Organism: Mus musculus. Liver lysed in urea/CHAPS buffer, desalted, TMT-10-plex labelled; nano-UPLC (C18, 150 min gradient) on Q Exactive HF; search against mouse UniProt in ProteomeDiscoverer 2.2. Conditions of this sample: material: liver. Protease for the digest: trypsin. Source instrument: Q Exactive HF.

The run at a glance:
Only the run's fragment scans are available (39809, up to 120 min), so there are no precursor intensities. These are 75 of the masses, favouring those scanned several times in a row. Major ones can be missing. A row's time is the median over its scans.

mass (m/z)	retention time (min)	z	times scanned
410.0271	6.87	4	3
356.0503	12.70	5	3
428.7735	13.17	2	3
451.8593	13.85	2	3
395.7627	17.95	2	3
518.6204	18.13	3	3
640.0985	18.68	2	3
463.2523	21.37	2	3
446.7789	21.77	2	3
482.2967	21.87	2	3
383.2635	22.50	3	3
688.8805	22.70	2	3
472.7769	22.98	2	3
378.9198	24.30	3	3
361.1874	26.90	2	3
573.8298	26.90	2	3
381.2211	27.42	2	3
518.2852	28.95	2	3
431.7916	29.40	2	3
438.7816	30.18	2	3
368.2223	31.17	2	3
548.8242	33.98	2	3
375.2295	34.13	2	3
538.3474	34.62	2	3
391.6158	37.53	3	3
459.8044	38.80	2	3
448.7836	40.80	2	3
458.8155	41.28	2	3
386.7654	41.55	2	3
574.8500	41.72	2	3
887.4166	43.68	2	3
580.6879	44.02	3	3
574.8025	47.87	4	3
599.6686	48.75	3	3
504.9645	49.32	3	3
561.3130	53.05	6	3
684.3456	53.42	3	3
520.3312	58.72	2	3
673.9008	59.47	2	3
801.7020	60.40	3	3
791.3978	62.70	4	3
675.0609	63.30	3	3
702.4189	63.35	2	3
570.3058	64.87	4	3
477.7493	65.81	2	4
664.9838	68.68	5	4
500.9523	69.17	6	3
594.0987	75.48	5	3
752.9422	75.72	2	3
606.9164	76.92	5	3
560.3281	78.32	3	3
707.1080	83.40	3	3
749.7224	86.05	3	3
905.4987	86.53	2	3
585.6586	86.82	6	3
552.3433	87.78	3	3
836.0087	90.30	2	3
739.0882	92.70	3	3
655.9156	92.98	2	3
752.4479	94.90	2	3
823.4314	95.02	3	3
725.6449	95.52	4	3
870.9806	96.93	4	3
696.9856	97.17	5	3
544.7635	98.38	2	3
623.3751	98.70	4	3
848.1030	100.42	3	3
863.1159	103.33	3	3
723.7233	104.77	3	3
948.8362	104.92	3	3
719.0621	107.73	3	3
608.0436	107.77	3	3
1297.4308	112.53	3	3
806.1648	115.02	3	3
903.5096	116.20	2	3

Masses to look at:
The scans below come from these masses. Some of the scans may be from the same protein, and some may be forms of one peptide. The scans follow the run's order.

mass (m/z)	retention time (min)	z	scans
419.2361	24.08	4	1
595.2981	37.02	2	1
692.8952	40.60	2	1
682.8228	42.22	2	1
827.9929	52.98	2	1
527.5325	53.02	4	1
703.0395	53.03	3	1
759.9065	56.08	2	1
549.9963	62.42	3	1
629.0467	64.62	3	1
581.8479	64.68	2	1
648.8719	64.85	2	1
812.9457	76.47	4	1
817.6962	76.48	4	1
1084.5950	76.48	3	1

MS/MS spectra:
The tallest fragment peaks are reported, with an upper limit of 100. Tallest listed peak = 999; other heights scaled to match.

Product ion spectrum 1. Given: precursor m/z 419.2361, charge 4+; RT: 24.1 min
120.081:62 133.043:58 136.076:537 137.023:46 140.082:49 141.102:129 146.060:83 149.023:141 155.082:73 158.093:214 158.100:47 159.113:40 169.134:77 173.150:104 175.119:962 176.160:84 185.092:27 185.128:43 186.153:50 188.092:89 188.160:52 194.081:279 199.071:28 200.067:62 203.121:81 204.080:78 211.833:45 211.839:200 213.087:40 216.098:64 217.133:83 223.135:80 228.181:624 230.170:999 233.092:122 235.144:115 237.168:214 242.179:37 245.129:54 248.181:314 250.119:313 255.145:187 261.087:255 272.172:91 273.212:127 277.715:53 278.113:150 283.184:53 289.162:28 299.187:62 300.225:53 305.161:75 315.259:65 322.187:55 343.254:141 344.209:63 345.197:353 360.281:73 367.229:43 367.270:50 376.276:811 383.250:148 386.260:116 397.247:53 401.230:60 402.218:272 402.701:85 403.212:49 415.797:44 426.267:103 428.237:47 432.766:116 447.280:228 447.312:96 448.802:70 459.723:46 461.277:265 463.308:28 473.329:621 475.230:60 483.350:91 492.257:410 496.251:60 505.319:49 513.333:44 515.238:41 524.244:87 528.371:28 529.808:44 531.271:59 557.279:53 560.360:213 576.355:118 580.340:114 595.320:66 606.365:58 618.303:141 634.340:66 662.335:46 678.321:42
Candidates, best first: no peptide assigned

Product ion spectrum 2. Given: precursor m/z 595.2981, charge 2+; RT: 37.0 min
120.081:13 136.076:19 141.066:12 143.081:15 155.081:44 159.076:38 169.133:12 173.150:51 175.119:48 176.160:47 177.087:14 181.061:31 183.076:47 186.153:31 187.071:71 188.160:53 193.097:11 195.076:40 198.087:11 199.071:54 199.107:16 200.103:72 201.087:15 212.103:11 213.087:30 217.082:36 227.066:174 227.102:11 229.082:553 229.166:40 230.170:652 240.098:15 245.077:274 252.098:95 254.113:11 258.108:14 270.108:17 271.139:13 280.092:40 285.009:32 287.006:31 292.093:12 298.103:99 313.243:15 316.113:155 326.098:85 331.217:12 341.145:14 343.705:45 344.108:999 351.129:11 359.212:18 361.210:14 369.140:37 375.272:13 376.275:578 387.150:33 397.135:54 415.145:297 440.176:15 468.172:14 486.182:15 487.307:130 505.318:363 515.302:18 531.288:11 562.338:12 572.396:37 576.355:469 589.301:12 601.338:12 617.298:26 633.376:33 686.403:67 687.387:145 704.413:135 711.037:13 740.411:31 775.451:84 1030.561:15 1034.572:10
Candidates, best first:
  (ac)-GEDAAQAEK(tmt) 99%
Protein: Caveolae-associated protein 2 (Cavin2, Q63918)
Peak assignments:
- internal-AA, 143.081
- internal-DA-CO, 159.076
- internal-DA, 187.071
- internal-AQ, 200.103
- a2, 201.087
- internal-ED-CO, 217.082
- internal-ED-H2O, 227.066
- b2, 229.082
- tag ion, 230.170
- internal-ED, 245.077
- internal-DAA, 258.108
- internal-AAQ, 271.139
- a3, 316.113
- b3-H2O, 326.098
- y4-H2O++, 343.705
- b3, 344.108
- y1, 376.275
- a4, 387.150
- b4-H2O, 397.135
- b4, 415.145
- b5-H2O, 468.172
- b5, 486.182
- y2-H2O, 487.307
- y2, 505.318
- y3, 576.355
- y4-H2O, 686.403
- y4-NH3, 687.387
- y4, 704.413
- y5, 775.451

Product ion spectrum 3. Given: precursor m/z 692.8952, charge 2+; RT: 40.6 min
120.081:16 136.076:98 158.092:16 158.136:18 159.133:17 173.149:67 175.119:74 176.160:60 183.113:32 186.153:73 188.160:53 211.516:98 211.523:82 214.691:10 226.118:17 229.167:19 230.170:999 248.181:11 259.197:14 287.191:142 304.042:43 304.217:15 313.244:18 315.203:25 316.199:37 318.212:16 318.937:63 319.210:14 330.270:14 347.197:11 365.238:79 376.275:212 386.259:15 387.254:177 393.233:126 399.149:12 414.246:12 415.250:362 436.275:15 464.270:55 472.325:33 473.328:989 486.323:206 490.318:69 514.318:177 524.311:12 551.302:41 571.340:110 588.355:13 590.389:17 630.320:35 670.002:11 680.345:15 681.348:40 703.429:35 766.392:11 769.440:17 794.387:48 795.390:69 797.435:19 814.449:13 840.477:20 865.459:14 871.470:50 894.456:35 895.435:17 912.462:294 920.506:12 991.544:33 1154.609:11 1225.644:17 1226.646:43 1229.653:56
Candidates, best first:
  (tmt)-GQVGPEDPK(tmt) 99%
Protein: Opioid growth factor receptor (Ogfr, Q99PG2)
Peak assignments:
- tag ion, 230.170
- a1, 259.197
- b1, 287.191
- y1, 376.275
- a2, 387.254
- internal-GPED, 399.149
- b2, 415.250
- y2, 473.328
- a3, 486.323
- b3, 514.318
- b4, 571.340
- y3, 588.355
- a6, 769.440
- b6, 797.435
- y5, 814.449
- y6, 871.470
- b7-H2O, 894.456
- b7-NH3, 895.435
- b7, 912.462

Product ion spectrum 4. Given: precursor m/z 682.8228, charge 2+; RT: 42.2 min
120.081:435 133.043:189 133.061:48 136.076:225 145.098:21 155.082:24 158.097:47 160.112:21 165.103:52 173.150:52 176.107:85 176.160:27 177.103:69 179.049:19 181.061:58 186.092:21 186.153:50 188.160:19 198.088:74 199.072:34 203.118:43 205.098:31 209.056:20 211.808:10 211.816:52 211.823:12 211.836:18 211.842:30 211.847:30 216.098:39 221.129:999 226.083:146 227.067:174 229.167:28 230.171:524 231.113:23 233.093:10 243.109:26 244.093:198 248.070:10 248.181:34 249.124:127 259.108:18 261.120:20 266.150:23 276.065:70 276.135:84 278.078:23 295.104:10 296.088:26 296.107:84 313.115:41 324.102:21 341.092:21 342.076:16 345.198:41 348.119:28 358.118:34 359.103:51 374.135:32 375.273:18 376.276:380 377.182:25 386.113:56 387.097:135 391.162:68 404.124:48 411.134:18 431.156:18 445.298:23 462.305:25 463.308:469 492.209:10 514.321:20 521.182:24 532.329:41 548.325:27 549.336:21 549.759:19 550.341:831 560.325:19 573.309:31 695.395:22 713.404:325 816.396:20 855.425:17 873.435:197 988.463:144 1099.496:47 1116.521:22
Candidates, best first:
  TFQDC(cam)YSSK(tmt) 99%
Protein: Enoyl-CoA hydratase, mitochondrial (Echs1, Q8BH95)
Peak assignments:
- imm. F, 120.081
- imm. C(cam), 133.043
- imm. Y, 136.076
- internal-QD-CO, 216.098
- a2, 221.129
- tag ion, 230.171
- b2-H2O, 231.113
- internal-QD, 244.093
- internal-DC(cam)-CO, 248.070
- b2, 249.124
- internal-DC(cam), 276.065
- internal-FQ, 276.135
- internal-C(cam)Y-CO, 296.107
- internal-C(cam)Y, 324.102
- y1, 376.276
- b3, 377.182
- internal-FQD, 391.162
- internal-QDC(cam), 404.124
- internal-C(cam)YS, 411.134
- y2-H2O, 445.298
- y2, 463.308
- b4, 492.209
- y3-H2O, 532.329
- y7-H2O++, 549.759
- y3, 550.341
- y4-H2O, 695.395
- y4, 713.404
- y5-H2O, 855.425
- y5, 873.435
- y6, 988.463
- y7-NH3, 1099.496
- y7, 1116.521

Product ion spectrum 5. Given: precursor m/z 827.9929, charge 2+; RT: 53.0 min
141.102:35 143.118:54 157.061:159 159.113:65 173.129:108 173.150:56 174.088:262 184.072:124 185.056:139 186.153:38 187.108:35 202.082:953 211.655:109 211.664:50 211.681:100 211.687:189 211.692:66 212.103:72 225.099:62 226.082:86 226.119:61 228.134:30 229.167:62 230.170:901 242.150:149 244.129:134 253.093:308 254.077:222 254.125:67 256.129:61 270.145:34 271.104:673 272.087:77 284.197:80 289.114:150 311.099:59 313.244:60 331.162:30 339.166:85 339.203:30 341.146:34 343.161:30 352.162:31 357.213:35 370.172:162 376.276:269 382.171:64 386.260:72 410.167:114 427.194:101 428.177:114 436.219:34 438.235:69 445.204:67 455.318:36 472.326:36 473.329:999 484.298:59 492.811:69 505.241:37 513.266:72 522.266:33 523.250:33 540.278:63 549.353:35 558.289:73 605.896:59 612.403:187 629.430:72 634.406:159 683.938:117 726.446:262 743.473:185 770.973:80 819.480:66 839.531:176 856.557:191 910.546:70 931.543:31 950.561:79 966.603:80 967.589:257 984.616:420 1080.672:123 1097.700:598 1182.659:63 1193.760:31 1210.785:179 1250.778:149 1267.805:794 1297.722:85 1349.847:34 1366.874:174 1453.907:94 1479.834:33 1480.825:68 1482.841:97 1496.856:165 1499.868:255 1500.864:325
Candidates, best first:
  NSSVGLIQLNRPK(tmt) 99%
Protein: Enoyl-CoA hydratase, mitochondrial (Echs1, Q8BH95)
Peak assignments:
- internal-SV-CO, 159.113
- a2, 174.088
- b2-H2O, 184.072
- b2-NH3, 185.056
- internal-SV, 187.108
- b2, 202.082
- internal-SVG-H2O, 226.119
- internal-LN, 228.134
- tag ion, 230.170
- internal-IQ, 242.150
- internal-SVG, 244.129
- b3-H2O, 271.104
- b3-NH3, 272.087
- internal-GLI, 284.197
- b3, 289.114
- internal-SSVG, 331.162
- internal-SVGL, 357.213
- b4-H2O, 370.172
- y1, 376.276
- b5-H2O, 427.194
- b5-NH3, 428.177
- b5, 445.204
- y2-H2O, 455.318
- y2, 473.329
- y6-NH3++, 484.298
- y6++, 492.811
- b6-H2O, 540.278
- y7++, 549.353
- b6, 558.289
- y8++, 605.896
- y3-NH3, 612.403
- y3, 629.430
- y9++, 634.406
- y10++, 683.938
- y4-NH3, 726.446
- y4, 743.473
- y12++, 770.973
- prec-NH3++, 819.480
- y5-NH3, 839.531
- y5, 856.557
- y6-NH3, 967.589
- y6, 984.616
- y7-NH3, 1080.672
- y7, 1097.700
- b11, 1182.659
- y8-NH3, 1193.760
- y8, 1210.785
- y9-NH3, 1250.778
- y9, 1267.805
- y10-NH3, 1349.847
- y10, 1366.874
- y11, 1453.907

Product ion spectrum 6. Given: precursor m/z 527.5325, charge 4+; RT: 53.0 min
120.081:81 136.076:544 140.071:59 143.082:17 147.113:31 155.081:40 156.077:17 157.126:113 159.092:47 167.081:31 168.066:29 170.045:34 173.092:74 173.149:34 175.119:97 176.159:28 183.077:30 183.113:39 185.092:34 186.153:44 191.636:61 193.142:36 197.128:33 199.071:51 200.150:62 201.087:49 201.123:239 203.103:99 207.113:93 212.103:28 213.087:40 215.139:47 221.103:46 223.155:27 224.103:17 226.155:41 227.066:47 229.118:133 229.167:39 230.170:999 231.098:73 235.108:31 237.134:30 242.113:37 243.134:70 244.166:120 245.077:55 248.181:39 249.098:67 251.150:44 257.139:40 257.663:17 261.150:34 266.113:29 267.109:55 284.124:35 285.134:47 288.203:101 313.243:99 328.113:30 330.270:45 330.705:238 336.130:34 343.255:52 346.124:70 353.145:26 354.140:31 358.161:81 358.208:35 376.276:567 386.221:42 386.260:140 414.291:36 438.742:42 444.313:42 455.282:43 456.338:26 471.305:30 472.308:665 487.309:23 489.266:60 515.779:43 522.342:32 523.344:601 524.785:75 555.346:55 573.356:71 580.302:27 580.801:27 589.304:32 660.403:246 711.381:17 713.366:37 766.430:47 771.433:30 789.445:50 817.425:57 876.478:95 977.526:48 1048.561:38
Candidates, best first:
  NK(tmt)TEDLEATSEHFK(tmt) 99%
Protein: Vesicle-associated membrane protein 8 (Vamp8, O70404)
Peak assignments:
- imm. F, 120.081
- tag ion, 230.170
- internal-TED-H2O, 328.113
- y3++, 330.705
- internal-SEH-H2O, 336.130
- internal-TED, 346.124
- internal-SEH, 354.140
- internal-EDL, 358.161
- y1, 376.276
- y4-H2O++, 386.221
- y5++, 438.742
- a2, 444.313
- b2-NH3, 455.282
- b2, 472.308
- y6++, 489.266
- y7-H2O++, 515.779
- y2, 523.344
- y7++, 524.785
- b3-H2O, 555.346
- b3, 573.356
- y8-H2O++, 580.302
- y8-H2O++ M+1, 580.801
- y8++, 589.304
- y3, 660.403
- y4-H2O, 771.433
- y4, 789.445
- b5, 817.425
- y5, 876.478
- y6, 977.526
- y7, 1048.561

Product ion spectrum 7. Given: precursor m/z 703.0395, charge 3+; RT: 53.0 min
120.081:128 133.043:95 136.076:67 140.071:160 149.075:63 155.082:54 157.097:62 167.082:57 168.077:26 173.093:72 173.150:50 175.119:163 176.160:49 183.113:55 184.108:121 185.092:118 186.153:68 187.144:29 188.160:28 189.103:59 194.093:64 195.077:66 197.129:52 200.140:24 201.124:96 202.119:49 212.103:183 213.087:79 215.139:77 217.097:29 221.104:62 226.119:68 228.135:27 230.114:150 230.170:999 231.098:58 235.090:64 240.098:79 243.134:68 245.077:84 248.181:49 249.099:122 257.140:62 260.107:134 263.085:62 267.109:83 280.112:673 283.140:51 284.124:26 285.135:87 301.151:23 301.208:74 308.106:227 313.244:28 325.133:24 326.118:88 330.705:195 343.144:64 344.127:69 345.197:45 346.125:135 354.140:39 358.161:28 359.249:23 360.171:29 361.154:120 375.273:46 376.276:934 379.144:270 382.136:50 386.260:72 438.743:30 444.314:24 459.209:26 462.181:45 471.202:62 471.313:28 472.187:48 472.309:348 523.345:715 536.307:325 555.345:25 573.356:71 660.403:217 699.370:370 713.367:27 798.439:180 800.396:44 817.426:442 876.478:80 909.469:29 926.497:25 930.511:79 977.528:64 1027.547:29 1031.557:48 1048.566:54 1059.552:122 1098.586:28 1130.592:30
The same neutral mass as scan 6, in a different charge state and at about the same time. Shared peaks include that scan's y1, y2, y3, y3++, y5, y5++, y6 and y7.
Candidates, best first:
  NK(tmt)TEDLEATSEHFK(tmt) 99%
Protein: Vesicle-associated membrane protein 8 (Vamp8, O70404)
Peak assignments:
- imm. F, 120.081
- tag ion, 230.170
- y3++, 330.705
- internal-TED, 346.125
- internal-SEH, 354.140
- internal-EDL, 358.161
- y1-NH3, 359.249
- y1, 376.276
- y5++, 438.743
- a2, 444.314
- internal-TEDL, 459.209
- b2, 472.309
- y2, 523.345
- b3-H2O, 555.345
- b3, 573.356
- y3, 660.403
- b5-NH3, 800.396
- b5, 817.426
- y5, 876.478
- b6, 930.511
- y6, 977.528
- a7, 1031.557
- y7, 1048.566
- b7, 1059.552
- b8, 1130.592

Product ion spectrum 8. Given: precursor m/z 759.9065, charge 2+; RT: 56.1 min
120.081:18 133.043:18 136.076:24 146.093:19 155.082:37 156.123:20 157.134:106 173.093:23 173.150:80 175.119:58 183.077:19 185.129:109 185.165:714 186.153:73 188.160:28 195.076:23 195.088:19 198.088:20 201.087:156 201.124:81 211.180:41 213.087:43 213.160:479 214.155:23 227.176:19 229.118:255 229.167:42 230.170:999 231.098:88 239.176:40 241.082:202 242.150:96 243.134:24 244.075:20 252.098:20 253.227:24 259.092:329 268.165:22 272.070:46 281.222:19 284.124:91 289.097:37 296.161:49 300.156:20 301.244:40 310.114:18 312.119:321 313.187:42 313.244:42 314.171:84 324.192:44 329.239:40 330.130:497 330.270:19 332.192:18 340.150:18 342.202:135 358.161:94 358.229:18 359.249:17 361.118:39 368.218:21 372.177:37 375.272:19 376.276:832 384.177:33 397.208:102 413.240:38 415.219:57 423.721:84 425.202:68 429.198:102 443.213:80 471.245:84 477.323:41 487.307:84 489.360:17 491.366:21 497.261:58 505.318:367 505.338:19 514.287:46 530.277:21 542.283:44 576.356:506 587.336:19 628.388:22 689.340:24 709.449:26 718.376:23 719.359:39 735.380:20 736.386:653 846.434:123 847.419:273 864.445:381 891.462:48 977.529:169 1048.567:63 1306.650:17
Candidates, best first:
  LVEEAIQC(cam)AEK(tmt) 99%
Protein: Enoyl-CoA hydratase, mitochondrial (Echs1, Q8BH95)
Peak assignments:
- imm. C(cam), 133.043
- internal-AI-CO, 157.134
- internal-EA-CO, 173.093
- internal-EA-H2O, 183.077
- internal-AI, 185.129
- a2, 185.165
- internal-EA, 201.087
- internal-VE-CO, 201.124
- b2, 213.160
- internal-IQ-CO, 214.155
- internal-VE, 229.118
- tag ion, 230.170
- internal-EE-CO, 231.098
- internal-EE-H2O, 241.082
- internal-IQ, 242.150
- internal-EE, 259.092
- internal-QC(cam), 289.097
- internal-EAI-H2O, 296.161
- internal-EEA-H2O, 312.119
- internal-AIQ, 313.187
- internal-EAI, 314.171
- b3-H2O, 324.192
- internal-EEA, 330.130
- internal-VEE-H2O, 340.150
- b3, 342.202
- internal-VEE, 358.161
- y1-NH3, 359.249
- internal-C(cam)AE, 361.118
- y1, 376.276
- y5-H2O++, 423.721
- internal-VEEA, 429.198
- internal-EEAI, 443.213
- b4, 471.245
- y2-H2O, 487.307
- y2, 505.318
- a5, 514.287
- b5, 542.283
- y3, 576.356
- y4-H2O, 718.376
- y4-NH3, 719.359
- y4, 736.386
- y5-H2O, 846.434
- y5-NH3, 847.419
- y5, 864.445
- y6, 977.529
- y7, 1048.567
- y9, 1306.650

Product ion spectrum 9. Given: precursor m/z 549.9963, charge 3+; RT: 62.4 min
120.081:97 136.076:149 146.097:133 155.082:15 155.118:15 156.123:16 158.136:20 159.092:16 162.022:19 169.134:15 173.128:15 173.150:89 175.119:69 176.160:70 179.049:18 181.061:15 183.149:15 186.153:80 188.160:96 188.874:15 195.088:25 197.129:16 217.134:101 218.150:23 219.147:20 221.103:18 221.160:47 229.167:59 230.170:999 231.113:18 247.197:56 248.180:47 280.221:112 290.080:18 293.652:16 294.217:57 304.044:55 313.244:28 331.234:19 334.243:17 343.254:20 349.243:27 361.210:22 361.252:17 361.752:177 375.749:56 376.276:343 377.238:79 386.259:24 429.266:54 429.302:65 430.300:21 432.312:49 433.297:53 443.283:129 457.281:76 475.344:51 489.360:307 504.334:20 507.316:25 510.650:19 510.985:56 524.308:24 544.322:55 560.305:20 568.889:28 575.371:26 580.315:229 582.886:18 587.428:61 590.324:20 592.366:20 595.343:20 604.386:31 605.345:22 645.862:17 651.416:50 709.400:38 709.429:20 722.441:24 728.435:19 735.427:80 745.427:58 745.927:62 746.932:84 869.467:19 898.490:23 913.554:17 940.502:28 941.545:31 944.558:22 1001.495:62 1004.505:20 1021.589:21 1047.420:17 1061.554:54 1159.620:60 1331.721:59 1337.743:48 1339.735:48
Candidates, best first:
  (tmt)-K(tmt)YYMDLK(tmt) 99%
Protein: Transcriptional activator protein Pur-alpha (Pura, P42669)
Peak assignments:
- imm. Y, 136.076
- tag ion, 230.170
- b1++, 294.217
- b2++, 375.749
- y1, 376.276
- b3++, 457.281
- y2, 489.360
- prec-NH3+++, 544.322
- b5++, 580.315
- b1, 587.428
- y3, 604.386
- y4, 735.427
- y5, 898.490
- b3, 913.554
- y6, 1061.554
- b5, 1159.620

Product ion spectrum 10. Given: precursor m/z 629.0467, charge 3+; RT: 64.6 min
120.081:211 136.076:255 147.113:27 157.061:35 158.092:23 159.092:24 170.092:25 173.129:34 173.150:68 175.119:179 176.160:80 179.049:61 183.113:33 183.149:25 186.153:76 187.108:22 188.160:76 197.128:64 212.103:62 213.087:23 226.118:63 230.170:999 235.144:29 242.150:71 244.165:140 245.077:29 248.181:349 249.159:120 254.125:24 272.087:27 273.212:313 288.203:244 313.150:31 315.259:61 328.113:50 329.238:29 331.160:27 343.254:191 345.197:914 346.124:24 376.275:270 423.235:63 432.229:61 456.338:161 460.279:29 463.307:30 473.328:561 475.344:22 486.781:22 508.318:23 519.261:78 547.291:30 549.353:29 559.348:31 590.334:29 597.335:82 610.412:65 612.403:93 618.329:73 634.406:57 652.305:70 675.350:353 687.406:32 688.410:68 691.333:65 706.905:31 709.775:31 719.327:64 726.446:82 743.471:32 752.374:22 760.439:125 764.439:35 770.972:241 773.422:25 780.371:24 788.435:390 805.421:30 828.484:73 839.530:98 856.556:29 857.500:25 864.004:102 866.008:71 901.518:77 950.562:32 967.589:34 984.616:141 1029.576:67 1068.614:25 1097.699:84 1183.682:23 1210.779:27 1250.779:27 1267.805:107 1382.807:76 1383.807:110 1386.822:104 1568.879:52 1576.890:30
Against scan 5, the neutral mass is about 230.15 Da heavier. The peaks in common include scan 5's y5, y6, y7, y7++, y8, y9, y9++ and y12++. Shifted by that mass: scan 5's b2 to 432.229, b3 to 519.261, b5 to 675.350, b6 to 788.435.
Candidates, best first:
  (tmt)-N(deam)SSVGLIQLNRPK(tmt) 99%
Protein: Enoyl-CoA hydratase, mitochondrial (Echs1, Q8BH95)
Peak assignments:
- tag ion, 230.170
- internal-SSVG, 331.160
- b1, 345.197
- y1, 376.275
- b2, 432.229
- y2, 473.328
- b3, 519.261
- y7++, 549.353
- a4, 590.334
- y3-NH3, 612.403
- b4, 618.329
- y9++, 634.406
- b5, 675.350
- b11++, 706.905
- y4-NH3, 726.446
- y4, 743.471
- a6, 760.439
- y12++, 770.972
- b6, 788.435
- y5-NH3, 839.530
- y5, 856.556
- b7, 901.518
- y6-NH3, 967.589
- y6, 984.616
- b8, 1029.576
- y7, 1097.699
- y8, 1210.779
- y9-NH3, 1250.779
- y9, 1267.805

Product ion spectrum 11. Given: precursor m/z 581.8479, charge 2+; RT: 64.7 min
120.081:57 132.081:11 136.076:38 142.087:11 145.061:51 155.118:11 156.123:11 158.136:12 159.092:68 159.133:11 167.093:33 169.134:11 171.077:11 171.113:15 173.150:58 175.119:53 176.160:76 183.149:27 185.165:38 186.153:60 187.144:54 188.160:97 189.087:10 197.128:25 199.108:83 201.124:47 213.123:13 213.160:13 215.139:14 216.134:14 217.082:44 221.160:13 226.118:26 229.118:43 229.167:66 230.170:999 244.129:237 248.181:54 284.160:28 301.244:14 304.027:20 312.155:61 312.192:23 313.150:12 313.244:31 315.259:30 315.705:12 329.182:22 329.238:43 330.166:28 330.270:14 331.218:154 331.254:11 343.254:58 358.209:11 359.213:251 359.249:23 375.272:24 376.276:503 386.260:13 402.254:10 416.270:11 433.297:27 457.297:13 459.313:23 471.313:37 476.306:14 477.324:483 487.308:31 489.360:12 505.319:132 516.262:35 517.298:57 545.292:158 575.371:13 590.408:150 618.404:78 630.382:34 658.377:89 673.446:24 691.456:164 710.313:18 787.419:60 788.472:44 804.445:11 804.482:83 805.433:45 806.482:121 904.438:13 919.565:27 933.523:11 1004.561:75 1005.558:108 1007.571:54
Candidates, best first:
  SGVLDTLTK(tmt) 99%
Protein: c-Myc-binding protein (Mycbp, Q9EQS3)
Peak assignments:
- b2, 145.061
- a3, 216.134
- b3-H2O, 226.118
- tag ion, 230.170
- b3, 244.129
- internal-LDT-H2O, 312.155
- internal-LDT, 330.166
- y1-NH3, 359.249
- y1, 376.276
- y2-H2O, 459.313
- y2, 477.324
- y3, 590.408
- y4-H2O, 673.446
- y4, 691.456
- b8, 787.419
- y5-H2O, 788.472
- y5, 806.482
- y6, 919.565

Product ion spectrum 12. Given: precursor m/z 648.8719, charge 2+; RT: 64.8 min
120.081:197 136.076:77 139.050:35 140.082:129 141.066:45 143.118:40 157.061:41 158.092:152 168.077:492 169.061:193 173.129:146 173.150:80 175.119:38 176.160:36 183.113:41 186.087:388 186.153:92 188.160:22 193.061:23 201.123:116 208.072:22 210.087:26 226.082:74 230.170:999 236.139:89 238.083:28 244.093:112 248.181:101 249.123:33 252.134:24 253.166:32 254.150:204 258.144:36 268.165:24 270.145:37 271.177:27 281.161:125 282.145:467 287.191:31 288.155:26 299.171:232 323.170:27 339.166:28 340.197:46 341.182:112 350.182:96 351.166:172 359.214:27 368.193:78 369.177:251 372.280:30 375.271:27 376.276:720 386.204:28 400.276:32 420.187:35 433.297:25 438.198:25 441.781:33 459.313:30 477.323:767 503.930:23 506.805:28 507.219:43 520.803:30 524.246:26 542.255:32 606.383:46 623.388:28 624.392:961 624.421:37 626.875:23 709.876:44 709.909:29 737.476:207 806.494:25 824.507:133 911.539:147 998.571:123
Candidates, best first: no reliable match

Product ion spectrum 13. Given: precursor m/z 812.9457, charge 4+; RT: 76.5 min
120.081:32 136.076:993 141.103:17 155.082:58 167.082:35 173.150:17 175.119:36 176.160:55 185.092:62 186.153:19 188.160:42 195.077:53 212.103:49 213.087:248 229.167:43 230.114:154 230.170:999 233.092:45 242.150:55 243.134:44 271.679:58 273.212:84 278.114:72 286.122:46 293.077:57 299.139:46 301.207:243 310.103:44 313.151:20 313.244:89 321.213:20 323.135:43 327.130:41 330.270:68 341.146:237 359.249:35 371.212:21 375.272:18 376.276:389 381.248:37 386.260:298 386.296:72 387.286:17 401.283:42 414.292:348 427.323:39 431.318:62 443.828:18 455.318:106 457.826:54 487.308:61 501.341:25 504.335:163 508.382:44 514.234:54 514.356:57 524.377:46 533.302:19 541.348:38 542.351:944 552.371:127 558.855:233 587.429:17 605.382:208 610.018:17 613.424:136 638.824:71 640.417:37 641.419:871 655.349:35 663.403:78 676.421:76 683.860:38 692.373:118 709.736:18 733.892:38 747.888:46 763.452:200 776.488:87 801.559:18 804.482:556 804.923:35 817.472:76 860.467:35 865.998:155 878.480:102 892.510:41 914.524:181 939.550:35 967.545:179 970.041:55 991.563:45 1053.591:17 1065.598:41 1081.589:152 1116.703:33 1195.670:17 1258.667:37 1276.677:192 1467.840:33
Candidates, best first:
  (tmt)-AIQVYYNPDQPPK(tmt)PGMIDSATQK(tmt) 99%
Protein: Fibrinogen gamma chain (Fgg, Q8VCM7)
Peak assignments:
- imm. Y, 136.076
- internal-PG, 155.082
- internal-PD-CO, 185.092
- internal-NP, 212.103
- internal-PD, 213.087
- internal-TQ, 230.114
- tag ion, 230.170
- internal-IQ, 242.150
- a1, 273.212
- internal-YN, 278.114
- internal-PGM, 286.122
- b1, 301.207
- internal-NPD, 327.130
- internal-PDQ, 341.146
- y1-NH3, 359.249
- y1, 376.276
- a2, 386.296
- b2, 414.292
- internal-PK(tmt)-CO, 427.323
- internal-PK(tmt), 455.318
- y2-NH3, 487.308
- y2, 504.335
- internal-PGMID, 514.234
- a3, 514.356
- b3, 542.351
- internal-PPK(tmt), 552.371
- y3, 605.382
- y13+++, 610.018
- a4, 613.424
- b4, 641.419
- y4, 676.421
- y5, 763.452
- a5, 776.488
- b5, 804.482
- y11++, 817.472
- y6-H2O, 860.467
- y12++, 865.998
- y6, 878.480
- internal-PDQPPK(tmt), 892.510
- y13++, 914.524
- a6, 939.550
- b6, 967.545
- y14-NH3++, 970.041
- y7, 991.563
- a7, 1053.591
- b7, 1081.589
- y10-H2O, 1258.667
- y10, 1276.677

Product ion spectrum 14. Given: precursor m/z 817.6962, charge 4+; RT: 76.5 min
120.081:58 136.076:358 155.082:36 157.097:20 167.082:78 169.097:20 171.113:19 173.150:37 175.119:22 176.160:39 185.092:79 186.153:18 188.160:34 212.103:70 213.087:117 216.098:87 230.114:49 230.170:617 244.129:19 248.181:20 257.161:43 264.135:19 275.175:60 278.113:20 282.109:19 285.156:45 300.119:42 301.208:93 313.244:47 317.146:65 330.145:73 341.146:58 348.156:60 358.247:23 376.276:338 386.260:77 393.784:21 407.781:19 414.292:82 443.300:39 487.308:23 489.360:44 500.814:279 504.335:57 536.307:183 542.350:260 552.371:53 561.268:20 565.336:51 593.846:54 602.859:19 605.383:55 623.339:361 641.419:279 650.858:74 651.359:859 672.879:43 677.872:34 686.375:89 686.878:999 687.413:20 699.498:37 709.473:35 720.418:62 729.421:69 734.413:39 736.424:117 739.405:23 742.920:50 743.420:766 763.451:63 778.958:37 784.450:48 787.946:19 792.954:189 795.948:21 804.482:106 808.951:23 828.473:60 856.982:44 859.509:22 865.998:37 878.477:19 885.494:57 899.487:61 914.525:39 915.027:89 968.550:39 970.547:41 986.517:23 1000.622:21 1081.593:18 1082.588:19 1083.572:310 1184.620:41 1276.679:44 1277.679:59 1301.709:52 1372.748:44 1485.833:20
Candidates, best first:
  (tmt)-AIQVYYNP(ox)DQPPK(tmt)PGMIDSATQK(tmt) via the M+3 peak 85%
  (tmt)-AIQVYYNPDQP(ox)PK(tmt)PGMIDSATQK(tmt) via the M+3 peak 10%
Protein: Fibrinogen gamma chain (Fgg, Q8VCM7)
Peak assignments (best match):
- imm. Y, 136.076
- tag ion, 230.170
- b1, 301.208
- internal-DQP, 341.146
- y1, 376.276
- b2, 414.292
- y2-NH3, 487.308
- y2, 504.335
- b3, 542.350
- internal-PPK(tmt), 552.371
- y3, 605.383
- b4, 641.419
- y5, 763.451
- b5, 804.482
- y11-NH3++, 808.951
- y12++, 865.998
- y6, 878.477
- y13++, 914.525
- y13++ M+1, 915.027
- b7, 1081.593
- b7 M+1, 1082.588
- y10, 1276.679
- y10 M+1, 1277.679

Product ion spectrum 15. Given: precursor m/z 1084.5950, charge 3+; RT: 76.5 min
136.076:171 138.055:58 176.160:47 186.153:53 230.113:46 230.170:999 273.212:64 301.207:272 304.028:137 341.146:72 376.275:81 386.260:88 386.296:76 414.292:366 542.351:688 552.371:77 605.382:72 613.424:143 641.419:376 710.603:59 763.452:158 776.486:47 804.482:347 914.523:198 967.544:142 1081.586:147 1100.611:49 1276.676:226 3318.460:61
Candidates, best first:
  (tmt)-AIQVYYNPDQPPK(tmt)PGMIDSATQK(tmt) via the M+3 peak 98%
Protein: Fibrinogen gamma chain (Fgg, Q8VCM7)
Peak assignments:
- imm. Y, 136.076
- internal-TQ, 230.113
- tag ion, 230.170
- a1, 273.212
- b1, 301.207
- internal-PDQ, 341.146
- y1, 376.275
- a2, 386.296
- b2, 414.292
- b3, 542.351
- internal-PPK(tmt), 552.371
- y3, 605.382
- a4, 613.424
- b4, 641.419
- y5, 763.452
- a5, 776.486
- b5, 804.482
- y13++, 914.523
- b6, 967.544
- b7, 1081.586
- y10, 1276.676

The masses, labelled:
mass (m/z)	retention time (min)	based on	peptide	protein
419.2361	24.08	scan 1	not assigned	-
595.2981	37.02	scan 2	(ac)-GEDAAQAEK(tmt)	Cavin2
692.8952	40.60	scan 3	(tmt)-GQVGPEDPK(tmt)	Ogfr
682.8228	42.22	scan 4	TFQDC(cam)YSSK(tmt)	Echs1
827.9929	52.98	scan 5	NSSVGLIQLNRPK(tmt)	Echs1
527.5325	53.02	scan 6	NK(tmt)TEDLEATSEHFK(tmt)	Vamp8
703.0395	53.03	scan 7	NK(tmt)TEDLEATSEHFK(tmt)	Vamp8
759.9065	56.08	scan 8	LVEEAIQC(cam)AEK(tmt)	Echs1
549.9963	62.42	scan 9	(tmt)-K(tmt)YYMDLK(tmt)	Pura
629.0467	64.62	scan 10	(tmt)-N(deam)SSVGLIQLNRPK(tmt)	Echs1
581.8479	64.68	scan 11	SGVLDTLTK(tmt)	Mycbp
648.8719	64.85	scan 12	not assigned	-
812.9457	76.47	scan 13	(tmt)-AIQVYYNPDQPPK(tmt)PGMIDSATQK(tmt)	Fgg
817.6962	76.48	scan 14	(tmt)-AIQVYYNP(ox)DQPPK(tmt)PGMIDSATQK(tmt) via the M+3 peak (site uncertain)	Fgg
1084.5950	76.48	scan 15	(tmt)-AIQVYYNPDQPPK(tmt)PGMIDSATQK(tmt) via the M+3 peak	Fgg

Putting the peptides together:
- Scans 4, 5, 8 and 10: 3 peptides of Enoyl-CoA hydratase, mitochondrial (Echs1, Q8BH95). These scans cover residues 44-56, 107-115 and 218-228 of its 290 residues.